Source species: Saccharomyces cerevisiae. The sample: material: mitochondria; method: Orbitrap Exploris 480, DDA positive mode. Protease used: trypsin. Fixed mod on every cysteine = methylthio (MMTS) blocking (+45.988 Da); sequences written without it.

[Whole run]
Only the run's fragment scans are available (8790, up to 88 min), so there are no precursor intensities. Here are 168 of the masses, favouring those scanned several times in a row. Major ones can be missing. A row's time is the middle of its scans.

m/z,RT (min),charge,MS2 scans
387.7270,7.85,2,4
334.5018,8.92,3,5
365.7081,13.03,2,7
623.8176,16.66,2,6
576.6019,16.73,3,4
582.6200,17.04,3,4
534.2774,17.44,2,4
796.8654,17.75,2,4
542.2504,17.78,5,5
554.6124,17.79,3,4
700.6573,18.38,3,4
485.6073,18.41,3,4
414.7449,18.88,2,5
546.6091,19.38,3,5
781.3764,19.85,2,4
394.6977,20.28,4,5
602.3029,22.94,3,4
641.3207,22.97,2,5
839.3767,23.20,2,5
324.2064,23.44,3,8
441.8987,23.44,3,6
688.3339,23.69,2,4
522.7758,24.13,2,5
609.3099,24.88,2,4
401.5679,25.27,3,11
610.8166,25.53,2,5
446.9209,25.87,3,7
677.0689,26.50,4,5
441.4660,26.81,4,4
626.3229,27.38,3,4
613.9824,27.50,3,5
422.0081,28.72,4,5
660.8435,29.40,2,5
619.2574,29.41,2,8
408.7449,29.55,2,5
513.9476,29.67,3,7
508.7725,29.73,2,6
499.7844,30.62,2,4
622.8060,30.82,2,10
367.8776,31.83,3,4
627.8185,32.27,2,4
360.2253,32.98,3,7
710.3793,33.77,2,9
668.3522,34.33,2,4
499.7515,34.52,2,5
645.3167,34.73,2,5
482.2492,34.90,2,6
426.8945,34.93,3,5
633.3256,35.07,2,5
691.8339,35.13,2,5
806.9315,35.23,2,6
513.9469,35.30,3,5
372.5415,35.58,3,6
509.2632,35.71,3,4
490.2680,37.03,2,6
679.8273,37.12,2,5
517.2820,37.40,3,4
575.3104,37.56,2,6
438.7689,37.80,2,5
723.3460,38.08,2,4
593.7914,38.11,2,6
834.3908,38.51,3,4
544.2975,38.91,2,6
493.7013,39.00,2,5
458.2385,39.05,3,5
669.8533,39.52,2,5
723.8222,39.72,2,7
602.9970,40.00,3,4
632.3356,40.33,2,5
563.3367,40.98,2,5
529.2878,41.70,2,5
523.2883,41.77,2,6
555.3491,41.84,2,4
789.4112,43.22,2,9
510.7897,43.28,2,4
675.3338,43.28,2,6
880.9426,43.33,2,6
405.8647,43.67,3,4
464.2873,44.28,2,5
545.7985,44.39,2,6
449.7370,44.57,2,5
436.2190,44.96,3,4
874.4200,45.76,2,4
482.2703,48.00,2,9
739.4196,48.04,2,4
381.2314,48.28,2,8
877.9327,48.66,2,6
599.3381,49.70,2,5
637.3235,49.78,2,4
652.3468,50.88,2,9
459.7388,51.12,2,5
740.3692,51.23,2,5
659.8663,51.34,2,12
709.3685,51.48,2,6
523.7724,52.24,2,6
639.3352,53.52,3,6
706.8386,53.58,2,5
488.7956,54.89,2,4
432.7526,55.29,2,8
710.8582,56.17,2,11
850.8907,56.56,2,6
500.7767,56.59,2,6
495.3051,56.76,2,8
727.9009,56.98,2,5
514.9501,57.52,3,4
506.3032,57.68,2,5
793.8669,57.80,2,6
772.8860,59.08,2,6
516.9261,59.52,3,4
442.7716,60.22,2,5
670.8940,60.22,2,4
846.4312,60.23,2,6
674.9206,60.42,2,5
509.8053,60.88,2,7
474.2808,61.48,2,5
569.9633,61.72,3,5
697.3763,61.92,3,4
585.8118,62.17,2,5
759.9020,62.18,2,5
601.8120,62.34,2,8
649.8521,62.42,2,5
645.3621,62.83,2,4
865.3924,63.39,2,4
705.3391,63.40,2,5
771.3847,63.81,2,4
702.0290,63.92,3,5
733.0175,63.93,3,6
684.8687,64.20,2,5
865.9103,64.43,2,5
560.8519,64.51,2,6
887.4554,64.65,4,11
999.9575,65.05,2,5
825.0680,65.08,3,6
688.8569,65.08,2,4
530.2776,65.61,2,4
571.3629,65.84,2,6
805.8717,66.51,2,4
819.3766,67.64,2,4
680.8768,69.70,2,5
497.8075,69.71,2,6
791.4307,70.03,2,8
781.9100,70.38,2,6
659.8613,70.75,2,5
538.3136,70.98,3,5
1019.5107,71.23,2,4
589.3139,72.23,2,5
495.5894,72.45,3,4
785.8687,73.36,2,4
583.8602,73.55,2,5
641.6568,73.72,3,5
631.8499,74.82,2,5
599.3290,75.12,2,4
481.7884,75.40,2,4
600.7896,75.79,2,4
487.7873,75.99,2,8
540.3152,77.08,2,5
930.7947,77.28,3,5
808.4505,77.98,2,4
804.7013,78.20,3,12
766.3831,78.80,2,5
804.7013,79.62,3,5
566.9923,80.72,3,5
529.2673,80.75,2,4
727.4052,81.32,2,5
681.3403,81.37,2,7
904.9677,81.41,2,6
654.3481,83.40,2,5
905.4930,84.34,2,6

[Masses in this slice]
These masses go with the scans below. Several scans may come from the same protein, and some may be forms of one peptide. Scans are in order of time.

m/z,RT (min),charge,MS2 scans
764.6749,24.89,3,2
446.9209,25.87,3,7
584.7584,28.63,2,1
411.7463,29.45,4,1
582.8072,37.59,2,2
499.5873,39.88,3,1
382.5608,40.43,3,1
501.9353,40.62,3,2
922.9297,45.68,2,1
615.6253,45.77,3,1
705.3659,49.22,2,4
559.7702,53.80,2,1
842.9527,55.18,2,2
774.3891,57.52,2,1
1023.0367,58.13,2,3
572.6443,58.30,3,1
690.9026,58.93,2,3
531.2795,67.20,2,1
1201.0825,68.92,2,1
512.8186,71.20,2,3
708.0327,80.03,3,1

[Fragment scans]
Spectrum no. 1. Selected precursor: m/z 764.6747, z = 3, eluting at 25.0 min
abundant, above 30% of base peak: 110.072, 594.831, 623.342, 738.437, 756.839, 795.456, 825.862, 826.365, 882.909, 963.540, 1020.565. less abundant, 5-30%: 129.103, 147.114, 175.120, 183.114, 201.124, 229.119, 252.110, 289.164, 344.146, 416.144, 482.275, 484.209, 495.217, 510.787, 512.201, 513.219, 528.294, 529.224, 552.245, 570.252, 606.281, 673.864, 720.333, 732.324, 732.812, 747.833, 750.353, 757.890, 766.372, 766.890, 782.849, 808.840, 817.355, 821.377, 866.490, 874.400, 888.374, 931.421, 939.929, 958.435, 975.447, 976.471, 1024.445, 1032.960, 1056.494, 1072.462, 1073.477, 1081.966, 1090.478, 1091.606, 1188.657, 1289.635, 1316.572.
Shortlist:
1. IDDANISTFNENHTNSTENR: 99%
Fragment annotation:
ion	m/z
Imm-H	110.072
y1	175.120
a2	201.124
b2	229.119
y2	289.164
b3	344.146
int(DDAN)	416.144
b5-NH3	512.201
b5	529.224
y5	606.281
y6	720.333
y14-NH3^2+	817.355
y7	821.377
y14^2+	825.862
y14^2+ iso1	826.365
y8	958.435
y9	1072.462
b10-H2O	1073.477
b12-H2O	1316.572

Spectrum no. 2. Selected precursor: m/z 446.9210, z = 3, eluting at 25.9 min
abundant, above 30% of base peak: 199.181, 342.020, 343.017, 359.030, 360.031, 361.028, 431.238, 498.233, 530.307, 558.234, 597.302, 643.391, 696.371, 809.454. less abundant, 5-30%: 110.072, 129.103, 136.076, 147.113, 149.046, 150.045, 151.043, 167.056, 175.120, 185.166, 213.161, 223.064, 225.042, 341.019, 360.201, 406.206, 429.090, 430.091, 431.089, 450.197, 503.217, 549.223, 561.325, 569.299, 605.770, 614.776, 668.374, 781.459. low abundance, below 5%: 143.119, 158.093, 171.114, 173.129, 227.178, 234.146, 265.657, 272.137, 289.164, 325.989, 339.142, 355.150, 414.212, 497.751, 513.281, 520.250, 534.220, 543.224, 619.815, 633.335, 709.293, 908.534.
Shortlist:
1. RPEDVVIVAANR: 99%
Fragment annotation:
ion	m/z
y1-NH3	158.093
y1	175.120
y5^2+	265.657
y2-NH3	272.137
y2	289.164
y3	360.201
y4-NH3	414.212
y4	431.238
b4	498.233
y5-NH3	513.281
y5	530.307
b5	597.302
y6	643.391
a6	668.374
b6	696.371
a7	781.459
b7	809.454

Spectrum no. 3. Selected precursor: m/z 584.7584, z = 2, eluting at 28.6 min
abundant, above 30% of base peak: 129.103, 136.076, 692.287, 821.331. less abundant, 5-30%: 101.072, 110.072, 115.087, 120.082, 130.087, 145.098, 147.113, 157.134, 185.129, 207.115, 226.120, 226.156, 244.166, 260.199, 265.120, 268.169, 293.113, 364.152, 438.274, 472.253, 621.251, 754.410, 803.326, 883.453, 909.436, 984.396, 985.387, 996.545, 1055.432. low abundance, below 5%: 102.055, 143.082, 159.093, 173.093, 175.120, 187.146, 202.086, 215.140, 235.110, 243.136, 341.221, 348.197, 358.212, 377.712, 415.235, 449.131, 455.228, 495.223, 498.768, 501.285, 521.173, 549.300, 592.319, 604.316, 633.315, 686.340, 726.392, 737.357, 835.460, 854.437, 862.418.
Shortlist:
1. LAYEACGGNPK: 99%
Fragment annotation:
ion	m/z
Imm-E	102.055
y1-H2O	129.103
y1-NH3	130.087
Imm-Y	136.076
y1	147.113
a2	157.134
b2	185.129
int(AY-CO)	207.115
y2-H2O	226.156
int(AY)	235.110
y2	244.166
int(YE-CO)	265.120
int(YE)	293.113
b3	348.197
y3	358.212
int(AYE)	364.152
y4	415.235
y5-NH3	455.228
y5	472.253
y6	621.251
y7	692.287
y8-H2O	803.326
y8	821.331
y9	984.396
y10	1055.432

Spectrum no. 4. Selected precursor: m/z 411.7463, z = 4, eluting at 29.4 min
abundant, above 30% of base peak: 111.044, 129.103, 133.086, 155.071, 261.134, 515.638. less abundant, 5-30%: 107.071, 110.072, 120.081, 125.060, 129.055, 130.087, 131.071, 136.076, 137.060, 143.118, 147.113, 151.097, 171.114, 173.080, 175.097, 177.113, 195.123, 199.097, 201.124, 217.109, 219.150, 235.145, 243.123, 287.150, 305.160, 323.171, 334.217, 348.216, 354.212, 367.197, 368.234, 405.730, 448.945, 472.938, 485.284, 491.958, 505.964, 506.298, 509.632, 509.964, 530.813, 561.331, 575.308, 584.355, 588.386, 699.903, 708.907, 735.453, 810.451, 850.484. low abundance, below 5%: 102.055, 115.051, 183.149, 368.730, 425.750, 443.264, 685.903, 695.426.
Shortlist:
1. VAERKPLDFLRTAK: 99%
Fragment annotation:
ion	m/z
Imm-E	102.055
Imm-F	120.081
y1-H2O	129.103
y1-NH3	130.087
a2	143.118
y1	147.113
y3-H2O^2+	151.097
b2	171.114
y2-NH3	201.124
y9^3+	354.212
y6^2+	368.234
y11^3+	448.945
int(AERK)	485.284
y12^3+	491.958
y13^3+	515.638
y9^2+	530.813
b5	584.355
y5	588.386
y6	735.453
y7	850.484

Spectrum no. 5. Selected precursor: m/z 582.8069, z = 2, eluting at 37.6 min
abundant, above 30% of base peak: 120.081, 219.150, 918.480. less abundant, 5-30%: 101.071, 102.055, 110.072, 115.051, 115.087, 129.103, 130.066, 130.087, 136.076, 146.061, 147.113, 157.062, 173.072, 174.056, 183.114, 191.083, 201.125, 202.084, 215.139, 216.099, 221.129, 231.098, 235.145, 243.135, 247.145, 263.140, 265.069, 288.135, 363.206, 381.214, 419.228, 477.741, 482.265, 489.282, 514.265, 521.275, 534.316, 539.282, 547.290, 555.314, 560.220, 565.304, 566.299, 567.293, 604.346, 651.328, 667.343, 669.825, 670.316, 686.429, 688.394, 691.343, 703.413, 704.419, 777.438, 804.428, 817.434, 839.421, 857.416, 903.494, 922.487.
Shortlist:
1. FVTEAEEIVK: 90%
Fragment annotation:
ion	m/z
Imm-E	102.055
Imm-F	120.081
y1-H2O	129.103
y1-NH3	130.087
y1	147.113
a2	219.150
b2	247.145
y6	688.394
y7	817.434
y8	918.480
Likely also present: VYVISDSLNR/2 at m/z 583.31, with b2 263.140, y4 489.282, y6 691.343, y7 804.428, y8 903.494

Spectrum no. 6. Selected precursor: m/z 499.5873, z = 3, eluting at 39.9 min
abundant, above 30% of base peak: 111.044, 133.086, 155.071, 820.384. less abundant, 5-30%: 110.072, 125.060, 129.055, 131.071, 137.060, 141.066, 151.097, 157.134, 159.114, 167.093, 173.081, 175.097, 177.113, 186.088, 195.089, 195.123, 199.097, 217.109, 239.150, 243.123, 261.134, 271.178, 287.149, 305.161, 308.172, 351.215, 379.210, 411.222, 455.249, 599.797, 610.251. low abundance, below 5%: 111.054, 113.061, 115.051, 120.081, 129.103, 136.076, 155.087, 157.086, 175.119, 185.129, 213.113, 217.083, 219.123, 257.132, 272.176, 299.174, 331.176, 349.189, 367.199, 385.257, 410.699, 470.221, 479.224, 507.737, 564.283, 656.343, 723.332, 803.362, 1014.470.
Shortlist:
1. GGAIALGHPLGCTGAR: 99%
Fragment annotation:
ion	m/z
Imm-H	110.072
b2	115.051
y1	175.119
b3	186.088
a4	271.178
b4	299.174
int(LGH)	308.172
int(ALGH)	379.210
y8^2+	410.699
y9-H2O^2+	470.221
y9^2+	479.224
y10^2+	507.737
y11^2+	564.283
y12^2+	599.797
y6	610.251
y13^2+	656.343
y7	723.332
y8-NH3	803.362
y8	820.384
y10	1014.470

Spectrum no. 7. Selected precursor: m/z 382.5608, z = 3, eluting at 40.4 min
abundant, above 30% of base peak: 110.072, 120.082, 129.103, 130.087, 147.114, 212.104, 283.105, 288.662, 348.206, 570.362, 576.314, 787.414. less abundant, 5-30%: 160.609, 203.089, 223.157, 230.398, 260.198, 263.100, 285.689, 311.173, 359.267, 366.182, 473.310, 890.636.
Shortlist:
1. PLHLDPNVLK: 99%
Fragment annotation:
ion	m/z
Imm-H	110.072
y1-H2O	129.103
y1-NH3	130.087
y1	147.114
int(PN)	212.104
y2	260.198
y5^2+	285.689
b5^2+	288.662
int(PNV)	311.173
b3	348.206
y3	359.267
int(HLD)	366.182
y4	473.310
y5	570.362
b5	576.314
b7	787.414

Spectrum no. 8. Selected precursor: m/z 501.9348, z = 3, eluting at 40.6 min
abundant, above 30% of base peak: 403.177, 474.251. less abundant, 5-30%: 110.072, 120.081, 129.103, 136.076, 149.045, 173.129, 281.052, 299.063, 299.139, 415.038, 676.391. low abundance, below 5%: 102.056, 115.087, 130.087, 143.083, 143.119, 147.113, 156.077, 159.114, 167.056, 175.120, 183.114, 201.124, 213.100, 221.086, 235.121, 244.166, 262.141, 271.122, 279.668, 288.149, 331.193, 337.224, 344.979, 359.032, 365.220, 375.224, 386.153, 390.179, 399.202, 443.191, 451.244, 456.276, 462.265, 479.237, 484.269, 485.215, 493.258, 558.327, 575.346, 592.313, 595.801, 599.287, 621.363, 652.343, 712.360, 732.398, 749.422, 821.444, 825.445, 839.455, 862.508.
Shortlist:
1. SLINNHIIGVTEGH: 90%
Fragment annotation:
ion	m/z
Imm-E	102.056
Imm-H	110.072
y1	156.077
a2	173.129
b2-H2O	183.114
b2	201.124
y2	213.100
y4	443.191
y11^2+	595.801
y6	599.287
y12^2+	652.343
y7	712.360
y8	825.445

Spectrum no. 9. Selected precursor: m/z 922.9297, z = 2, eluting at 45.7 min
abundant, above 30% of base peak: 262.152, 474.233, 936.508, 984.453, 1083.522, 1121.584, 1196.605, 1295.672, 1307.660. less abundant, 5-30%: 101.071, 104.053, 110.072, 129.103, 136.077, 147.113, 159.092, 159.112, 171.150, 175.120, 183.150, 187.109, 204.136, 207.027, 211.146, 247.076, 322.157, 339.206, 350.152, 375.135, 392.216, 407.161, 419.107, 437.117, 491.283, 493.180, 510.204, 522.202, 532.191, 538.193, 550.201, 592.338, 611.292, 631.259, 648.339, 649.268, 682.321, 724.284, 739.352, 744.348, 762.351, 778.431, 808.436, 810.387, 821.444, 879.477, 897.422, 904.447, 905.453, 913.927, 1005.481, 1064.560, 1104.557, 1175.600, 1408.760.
Shortlist:
1. GCETIVLVSSAGAHPDSR: 90%
Fragment annotation:
ion	m/z
Imm-H	110.072
int(VS-CO)	159.112
y1	175.120
int(VS)	187.109
b2	207.027
y2	262.152
b4-H2O	419.107
b4	437.117
y4	474.233
int(CETI)	493.180
b5-H2O	532.191
b5	550.201
y5	611.292
b6-H2O	631.259
y13^2+	648.339
b6	649.268
y7	739.352
b7-H2O	744.348
b7	762.351
y8	810.387
y9	897.422
parent-H2O^2+	913.927
y10	984.453
y11	1083.522
y12	1196.605
y13	1295.672
y14	1408.760

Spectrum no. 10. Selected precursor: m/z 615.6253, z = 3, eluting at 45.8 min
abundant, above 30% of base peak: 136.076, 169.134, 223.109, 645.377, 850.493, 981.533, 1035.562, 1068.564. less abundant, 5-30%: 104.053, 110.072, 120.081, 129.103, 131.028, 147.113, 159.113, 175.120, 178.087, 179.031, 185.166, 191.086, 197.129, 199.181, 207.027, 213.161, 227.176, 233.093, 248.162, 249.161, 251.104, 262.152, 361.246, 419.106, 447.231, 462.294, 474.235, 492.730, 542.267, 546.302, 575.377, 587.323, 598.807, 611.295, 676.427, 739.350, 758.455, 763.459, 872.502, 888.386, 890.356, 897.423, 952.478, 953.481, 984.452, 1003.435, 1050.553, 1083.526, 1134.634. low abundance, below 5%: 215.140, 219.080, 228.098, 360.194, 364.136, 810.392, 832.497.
Same neutral mass as scan 9, in a different charge state and at about the same time. Recurring here: that scan's y2, y4, y5, y7, y8, y9, y10 and y11.
Shortlist:
1. GCETIVLVSSAGAHPDSR: 99%
Fragment annotation:
ion	m/z
Imm-H	110.072
y1	175.120
a2	179.031
b2	207.027
y2	262.152
b4-H2O	419.106
y4	474.235
y10^2+	492.730
y11^2+	542.267
y12^2+	598.807
y5	611.295
y7	739.350
y8	810.392
y9	897.423
y10	984.452
y11	1083.526

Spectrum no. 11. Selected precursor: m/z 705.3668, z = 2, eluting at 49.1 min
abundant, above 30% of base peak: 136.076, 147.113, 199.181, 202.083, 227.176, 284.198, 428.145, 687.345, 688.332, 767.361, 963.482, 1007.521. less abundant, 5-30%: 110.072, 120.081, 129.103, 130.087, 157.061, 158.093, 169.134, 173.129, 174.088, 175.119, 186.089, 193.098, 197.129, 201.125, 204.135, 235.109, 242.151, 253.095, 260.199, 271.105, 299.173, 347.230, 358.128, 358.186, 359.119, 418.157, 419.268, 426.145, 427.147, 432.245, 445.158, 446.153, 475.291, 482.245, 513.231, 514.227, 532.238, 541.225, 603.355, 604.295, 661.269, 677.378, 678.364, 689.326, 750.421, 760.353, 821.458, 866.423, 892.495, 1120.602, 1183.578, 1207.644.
Shortlist:
1. LLGYPVYGDEVGK: 99%
Fragment annotation:
ion	m/z
y1-H2O	129.103
y1-NH3	130.087
Imm-Y	136.076
y1	147.113
a2	199.181
y2	204.135
b2	227.176
b3	284.198
y4	432.245
y9^2+	482.245
int(PVYGD)	532.238
y6	604.295
y7	767.361
y8	866.423
y9	963.482
y11	1183.578

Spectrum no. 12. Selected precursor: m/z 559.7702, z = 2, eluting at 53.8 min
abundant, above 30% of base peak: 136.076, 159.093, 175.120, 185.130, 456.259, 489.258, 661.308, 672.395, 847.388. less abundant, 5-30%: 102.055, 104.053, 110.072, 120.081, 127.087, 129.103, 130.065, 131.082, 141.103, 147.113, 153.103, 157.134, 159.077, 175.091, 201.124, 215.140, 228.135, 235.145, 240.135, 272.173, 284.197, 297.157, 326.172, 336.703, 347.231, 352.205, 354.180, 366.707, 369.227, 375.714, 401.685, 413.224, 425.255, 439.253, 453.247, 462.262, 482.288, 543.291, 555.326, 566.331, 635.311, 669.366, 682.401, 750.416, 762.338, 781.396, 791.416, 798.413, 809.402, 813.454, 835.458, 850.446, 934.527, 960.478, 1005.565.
Shortlist:
1. SALWGDWQR: 99%
Fragment annotation:
ion	m/z
a2	131.082
b2	159.077
Imm-W	159.093
y1	175.120
y3	489.258
y5	661.308
y6	847.388
y7	960.478

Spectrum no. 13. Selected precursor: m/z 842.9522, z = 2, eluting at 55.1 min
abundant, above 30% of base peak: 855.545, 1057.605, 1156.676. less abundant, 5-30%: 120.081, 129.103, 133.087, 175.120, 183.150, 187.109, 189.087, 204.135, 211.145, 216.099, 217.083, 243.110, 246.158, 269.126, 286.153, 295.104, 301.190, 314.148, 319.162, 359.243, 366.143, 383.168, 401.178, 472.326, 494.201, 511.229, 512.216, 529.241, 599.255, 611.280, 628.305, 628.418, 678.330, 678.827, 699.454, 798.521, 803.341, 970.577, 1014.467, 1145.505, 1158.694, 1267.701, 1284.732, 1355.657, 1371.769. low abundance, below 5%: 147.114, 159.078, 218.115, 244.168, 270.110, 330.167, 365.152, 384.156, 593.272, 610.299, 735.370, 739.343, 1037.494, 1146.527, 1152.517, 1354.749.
Shortlist:
1. AGNASQVSDGVAGVLLAR: 99%
Fragment annotation:
ion	m/z
int(AS)	159.078
y1	175.120
int(VS)	187.109
int(SQ)	216.099
b3	243.110
y2	246.158
a4	286.153
b4	314.148
y3	359.243
b5-H2O	383.168
b5-NH3	384.156
b5	401.178
y4	472.326
b6-H2O	511.229
b6-NH3	512.216
b6	529.241
b7-H2O	610.299
b7-NH3	611.280
b7	628.305
y6	628.418
y7	699.454
y8	798.521
y9	855.545
y10	970.577
y11	1057.605
y12	1156.676
y13-NH3	1267.701
y13	1284.732
y14-NH3	1354.749
y14	1371.769

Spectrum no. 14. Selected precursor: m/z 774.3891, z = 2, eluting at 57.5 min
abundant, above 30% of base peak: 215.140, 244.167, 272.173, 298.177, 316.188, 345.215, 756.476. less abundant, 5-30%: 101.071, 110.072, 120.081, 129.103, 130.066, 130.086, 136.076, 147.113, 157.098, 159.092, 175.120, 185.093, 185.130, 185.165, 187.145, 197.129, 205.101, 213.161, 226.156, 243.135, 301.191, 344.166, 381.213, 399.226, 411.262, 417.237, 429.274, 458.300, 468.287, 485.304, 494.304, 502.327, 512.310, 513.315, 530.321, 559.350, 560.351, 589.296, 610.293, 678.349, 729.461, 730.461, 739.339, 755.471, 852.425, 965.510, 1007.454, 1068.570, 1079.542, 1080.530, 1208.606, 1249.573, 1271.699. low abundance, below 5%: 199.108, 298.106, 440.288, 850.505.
Shortlist:
1. EPLENLIESGYQR: 90%
Fragment annotation:
ion	m/z
Imm-Q	101.071
Imm-Y	136.076
y1	175.120
a2	199.108
y5	610.293
b6-H2O	678.349
y6	739.339
y7	852.425
y8	965.510
y9	1079.542
y10	1208.606

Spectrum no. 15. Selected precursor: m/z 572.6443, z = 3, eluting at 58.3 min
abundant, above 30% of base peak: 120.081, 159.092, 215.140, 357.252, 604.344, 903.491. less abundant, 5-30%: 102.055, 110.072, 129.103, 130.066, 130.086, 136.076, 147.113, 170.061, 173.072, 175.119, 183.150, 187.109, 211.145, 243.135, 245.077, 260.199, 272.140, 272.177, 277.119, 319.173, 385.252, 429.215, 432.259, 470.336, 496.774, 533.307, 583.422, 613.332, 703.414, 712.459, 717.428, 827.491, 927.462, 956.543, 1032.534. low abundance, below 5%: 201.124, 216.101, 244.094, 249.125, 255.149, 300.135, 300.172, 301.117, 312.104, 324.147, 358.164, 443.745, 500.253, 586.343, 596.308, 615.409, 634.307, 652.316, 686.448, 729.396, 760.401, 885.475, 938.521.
Shortlist:
1. AKNEGLFEDEILPIK: 99%
Fragment annotation:
ion	m/z
Imm-E	102.055
Imm-F	120.081
y1-H2O	129.103
y1-NH3	130.086
y1	147.113
y2	260.199
int(NEG)	301.117
y3	357.252
int(DEI)	358.164
y4	470.336
b5	500.253
y5	583.422
b6-NH3	596.308
b6	613.332
y6	712.459
b7	760.401
y7	827.491
y8-H2O	938.521
y8	956.543

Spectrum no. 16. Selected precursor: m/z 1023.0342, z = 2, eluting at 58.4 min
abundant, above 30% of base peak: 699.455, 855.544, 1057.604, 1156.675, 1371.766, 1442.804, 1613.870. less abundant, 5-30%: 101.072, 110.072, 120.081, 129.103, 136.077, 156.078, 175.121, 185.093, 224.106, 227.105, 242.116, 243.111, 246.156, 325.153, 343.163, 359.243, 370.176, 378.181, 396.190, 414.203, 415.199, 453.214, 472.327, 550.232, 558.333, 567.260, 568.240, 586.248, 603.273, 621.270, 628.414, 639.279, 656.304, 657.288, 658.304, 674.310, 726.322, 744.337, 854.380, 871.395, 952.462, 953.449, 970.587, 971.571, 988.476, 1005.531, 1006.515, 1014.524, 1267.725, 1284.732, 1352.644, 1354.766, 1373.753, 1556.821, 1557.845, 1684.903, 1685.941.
Relative to scan 13, the neutral mass is about 360.16 Da heavier. Shared peaks include that scan's y4, y6, y7, y9, y11, y12, y13 and y14. Moved by the same mass: that scan's b3 to 603.273 (b7 here), b4 to 674.310 (b8 here), b7 to 988.476 (b11 here).
Shortlist:
1. GTTTAGNASQVSDGVAGVLLAR: 99%
Fragment annotation:
ion	m/z
Imm-Q	101.072
y1	175.121
b3-H2O	242.116
int(AGN)	243.111
y2	246.156
b4-H2O	343.163
y3	359.243
b5-H2O	414.203
y4	472.327
b7-NH3	586.248
b7	603.273
y6	628.414
b8-H2O	656.304
b8-NH3	657.288
b8	674.310
y7	699.455
y9	855.544
b10-H2O	871.395
b11	988.476
parent-NH3^2+	1014.524
y11	1057.604
y12	1156.675
y13	1284.732
y14	1371.766
y15	1442.804
y17	1613.870
y18	1684.903

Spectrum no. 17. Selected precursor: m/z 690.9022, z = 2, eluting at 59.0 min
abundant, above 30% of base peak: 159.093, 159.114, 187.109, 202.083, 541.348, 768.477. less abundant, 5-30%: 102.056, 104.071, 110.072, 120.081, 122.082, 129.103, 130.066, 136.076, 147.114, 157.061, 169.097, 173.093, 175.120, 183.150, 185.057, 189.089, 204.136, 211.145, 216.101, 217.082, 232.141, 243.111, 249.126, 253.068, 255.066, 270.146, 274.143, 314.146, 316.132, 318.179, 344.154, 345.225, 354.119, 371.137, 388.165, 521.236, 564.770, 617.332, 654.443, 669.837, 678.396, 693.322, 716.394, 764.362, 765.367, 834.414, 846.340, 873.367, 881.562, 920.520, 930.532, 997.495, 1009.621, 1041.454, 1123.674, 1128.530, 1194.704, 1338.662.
Shortlist:
1. SVANQLNLPVLGR: 99%
Fragment annotation:
ion	m/z
a2	159.114
b2-H2O	169.097
y1	175.120
b2	187.109
y2	232.141
int(ANQ)	314.146
y3	345.225
y5	541.348
y7	768.477
y8	881.562
y9	1009.621
y10	1123.674
y11	1194.704

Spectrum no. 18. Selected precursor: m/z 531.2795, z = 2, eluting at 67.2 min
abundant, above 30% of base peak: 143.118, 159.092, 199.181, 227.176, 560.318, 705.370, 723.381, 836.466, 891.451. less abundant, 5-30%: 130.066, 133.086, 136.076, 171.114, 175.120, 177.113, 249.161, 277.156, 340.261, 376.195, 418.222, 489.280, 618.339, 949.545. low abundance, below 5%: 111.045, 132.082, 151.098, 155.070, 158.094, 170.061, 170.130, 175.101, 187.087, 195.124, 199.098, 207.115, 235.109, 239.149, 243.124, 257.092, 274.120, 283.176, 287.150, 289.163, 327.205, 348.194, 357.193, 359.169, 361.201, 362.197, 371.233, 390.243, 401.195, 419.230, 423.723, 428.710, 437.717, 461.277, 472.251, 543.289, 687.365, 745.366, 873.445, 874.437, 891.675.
Shortlist:
1. GIWSSLGWR: 99%
Fragment annotation:
ion	m/z
a2	143.118
y1-NH3	158.094
Imm-W	159.092
b2	171.114
y1	175.120
b3	357.193
y2	361.201
y3-NH3	401.195
y3	418.222
y7-NH3^2+	437.717
y5	618.339
y6-H2O	687.365
y6	705.370
y7-H2O	873.445
y7	891.451

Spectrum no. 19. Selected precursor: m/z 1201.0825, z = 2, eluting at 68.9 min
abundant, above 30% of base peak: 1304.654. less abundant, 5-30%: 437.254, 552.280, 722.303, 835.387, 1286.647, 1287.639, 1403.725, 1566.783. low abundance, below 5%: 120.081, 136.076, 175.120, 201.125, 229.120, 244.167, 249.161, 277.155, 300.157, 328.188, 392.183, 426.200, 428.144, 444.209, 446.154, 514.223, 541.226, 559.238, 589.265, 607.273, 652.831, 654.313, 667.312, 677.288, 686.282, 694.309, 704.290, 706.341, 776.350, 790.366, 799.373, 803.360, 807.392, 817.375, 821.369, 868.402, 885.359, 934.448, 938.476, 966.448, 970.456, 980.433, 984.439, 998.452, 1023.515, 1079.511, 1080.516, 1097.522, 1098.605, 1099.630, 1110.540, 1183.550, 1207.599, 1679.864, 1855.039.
Shortlist:
1. YLDGSGELYVPPSGSVIDDYVR: 99%
Fragment annotation:
ion	m/z
Imm-Y	136.076
y1	175.120
int(LD-CO)	201.125
int(LD)	229.120
a2	249.161
b2	277.155
int(GEL)	300.157
int(VID)	328.188
b3	392.183
int(PPSGS)	426.200
y3	437.254
y4	552.280
y12^2+	652.831
y5	667.312
a7	694.309
b7-H2O	704.290
b7	722.303
a8	807.392
b8-H2O	817.375
b8	835.387
a9	970.456
b9-H2O	980.433
b9	998.452
y9	1023.515
b10-H2O	1079.511
b10-H2O iso1	1080.516
b10	1097.522
y10	1110.540
y11	1207.599
y12-H2O	1286.647
y12-NH3	1287.639
y12	1304.654
y13	1403.725
y14	1566.783
y15	1679.864

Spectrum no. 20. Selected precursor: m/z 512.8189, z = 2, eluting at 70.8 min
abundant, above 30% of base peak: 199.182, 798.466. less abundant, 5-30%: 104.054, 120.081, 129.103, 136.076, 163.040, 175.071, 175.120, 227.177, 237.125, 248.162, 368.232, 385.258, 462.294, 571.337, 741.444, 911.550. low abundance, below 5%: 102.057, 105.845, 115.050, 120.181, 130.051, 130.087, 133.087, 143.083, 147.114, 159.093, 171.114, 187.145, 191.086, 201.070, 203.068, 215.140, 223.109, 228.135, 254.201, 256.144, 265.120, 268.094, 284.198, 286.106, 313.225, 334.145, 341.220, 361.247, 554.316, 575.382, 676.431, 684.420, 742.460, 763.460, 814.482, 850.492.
Shortlist:
1. ILGGLWPIR: 99%
Fragment annotation:
ion	m/z
int(GG)	115.050
Imm-W	159.093
int(LG)	171.114
y1	175.120
a2	199.182
b2	227.177
int(LGG)	228.135
b3	284.198
a4	313.225
b4	341.220
y3-NH3	368.232
y3	385.258
y4-NH3	554.316
y4	571.337
y5	684.420
y6	741.444
y7	798.466
y8	911.550

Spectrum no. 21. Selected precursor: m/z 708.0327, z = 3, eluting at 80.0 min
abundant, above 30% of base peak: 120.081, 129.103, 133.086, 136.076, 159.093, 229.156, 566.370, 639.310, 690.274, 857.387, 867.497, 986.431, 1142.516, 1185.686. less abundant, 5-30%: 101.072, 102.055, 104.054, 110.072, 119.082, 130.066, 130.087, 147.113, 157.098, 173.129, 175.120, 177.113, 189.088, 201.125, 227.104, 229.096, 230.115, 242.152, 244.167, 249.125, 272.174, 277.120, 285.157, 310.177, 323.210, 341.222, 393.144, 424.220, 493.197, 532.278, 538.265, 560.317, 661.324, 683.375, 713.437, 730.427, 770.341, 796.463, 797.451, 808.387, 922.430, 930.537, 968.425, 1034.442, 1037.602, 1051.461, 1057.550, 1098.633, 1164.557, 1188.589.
Shortlist:
1. VGQIDIGLALGVESMTNNYK: 99%
Fragment annotation:
ion	m/z
Imm-Q	101.072
Imm-E	102.055
Imm-M	104.054
a2	129.103
y1-NH3	130.087
Imm-Y	136.076
y1	147.113
b2	157.098
int(GLA)	242.152
b3	285.157
y2	310.177
int(ALGV)	341.222
y3	424.220
y4	538.265
y5	639.310
b7	683.375
b8	796.463
y7	857.387
b9	867.497
y8-H2O	968.425
y8	986.431
b11	1037.602
y10	1142.516

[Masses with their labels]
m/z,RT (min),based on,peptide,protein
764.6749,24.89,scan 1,IDDANISTFNENHTNSTENR,YNL115C (or a close relative)
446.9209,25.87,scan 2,RPEDVVIVAANR,POT1
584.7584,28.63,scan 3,LAYEACGGNPK,YVC1
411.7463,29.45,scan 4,VAERKPLDFLRTAK,MRPL39
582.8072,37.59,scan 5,FVTEAEEIVK,YML020W
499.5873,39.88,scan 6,GGAIALGHPLGCTGAR,POT1
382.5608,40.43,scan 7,PLHLDPNVLK,GEP3
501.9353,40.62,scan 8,SLINNHIIGVTEGH,MRPL6
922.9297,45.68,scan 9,GCETIVLVSSAGAHPDSR,FMP52
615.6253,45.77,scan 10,GCETIVLVSSAGAHPDSR,FMP52
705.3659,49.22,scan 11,LLGYPVYGDEVGK,FMP52
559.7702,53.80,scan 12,SALWGDWQR,YNL115C (or a close relative)
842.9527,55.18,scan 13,AGNASQVSDGVAGVLLAR,POT1
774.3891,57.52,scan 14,EPLENLIESGYQR,GEP3
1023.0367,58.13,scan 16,GTTTAGNASQVSDGVAGVLLAR,POT1
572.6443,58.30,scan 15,AKNEGLFEDEILPIK,POT1
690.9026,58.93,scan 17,SVANQLNLPVLGR,POT1
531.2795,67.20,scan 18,GIWSSLGWR,YNL115C (or a close relative)
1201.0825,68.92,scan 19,YLDGSGELYVPPSGSVIDDYVR,VPH1
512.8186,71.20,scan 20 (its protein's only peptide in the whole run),ILGGLWPIR,PXA2 (rests on one peptide)
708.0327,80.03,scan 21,VGQIDIGLALGVESMTNNYK,POT1

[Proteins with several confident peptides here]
- Scans 1, 12 and 18: 3 peptides of Uncharacterized vacuolar membrane protein YNL115C (YNL115C, P53925). These scans cover residues 216-235, 510-518 and 588-596 of its 644 residues. Each could also come from a close relative.
- Scans 2, 6, 13, 15, 16, 17 and 21: 7 peptides of 3-ketoacyl-CoA thiolase, peroxisomal (POT1, P27796). These scans cover residues 32-43, 141-160, 218-232, 266-287, 289-301 and 368-383 of its 417 residues.
- Scans 7 and 14: 2 peptides of Genetic interactor of prohibitins 3, mitochondrial (GEP3, Q08622). These scans cover residues 139-148 and 468-480 of its 556 residues.
- Scans 9, 10 and 11: 2 peptides of Protein FMP52, mitochondrial (FMP52, P40008). These scans cover residues 105-122 and 184-196 of its 231 residues.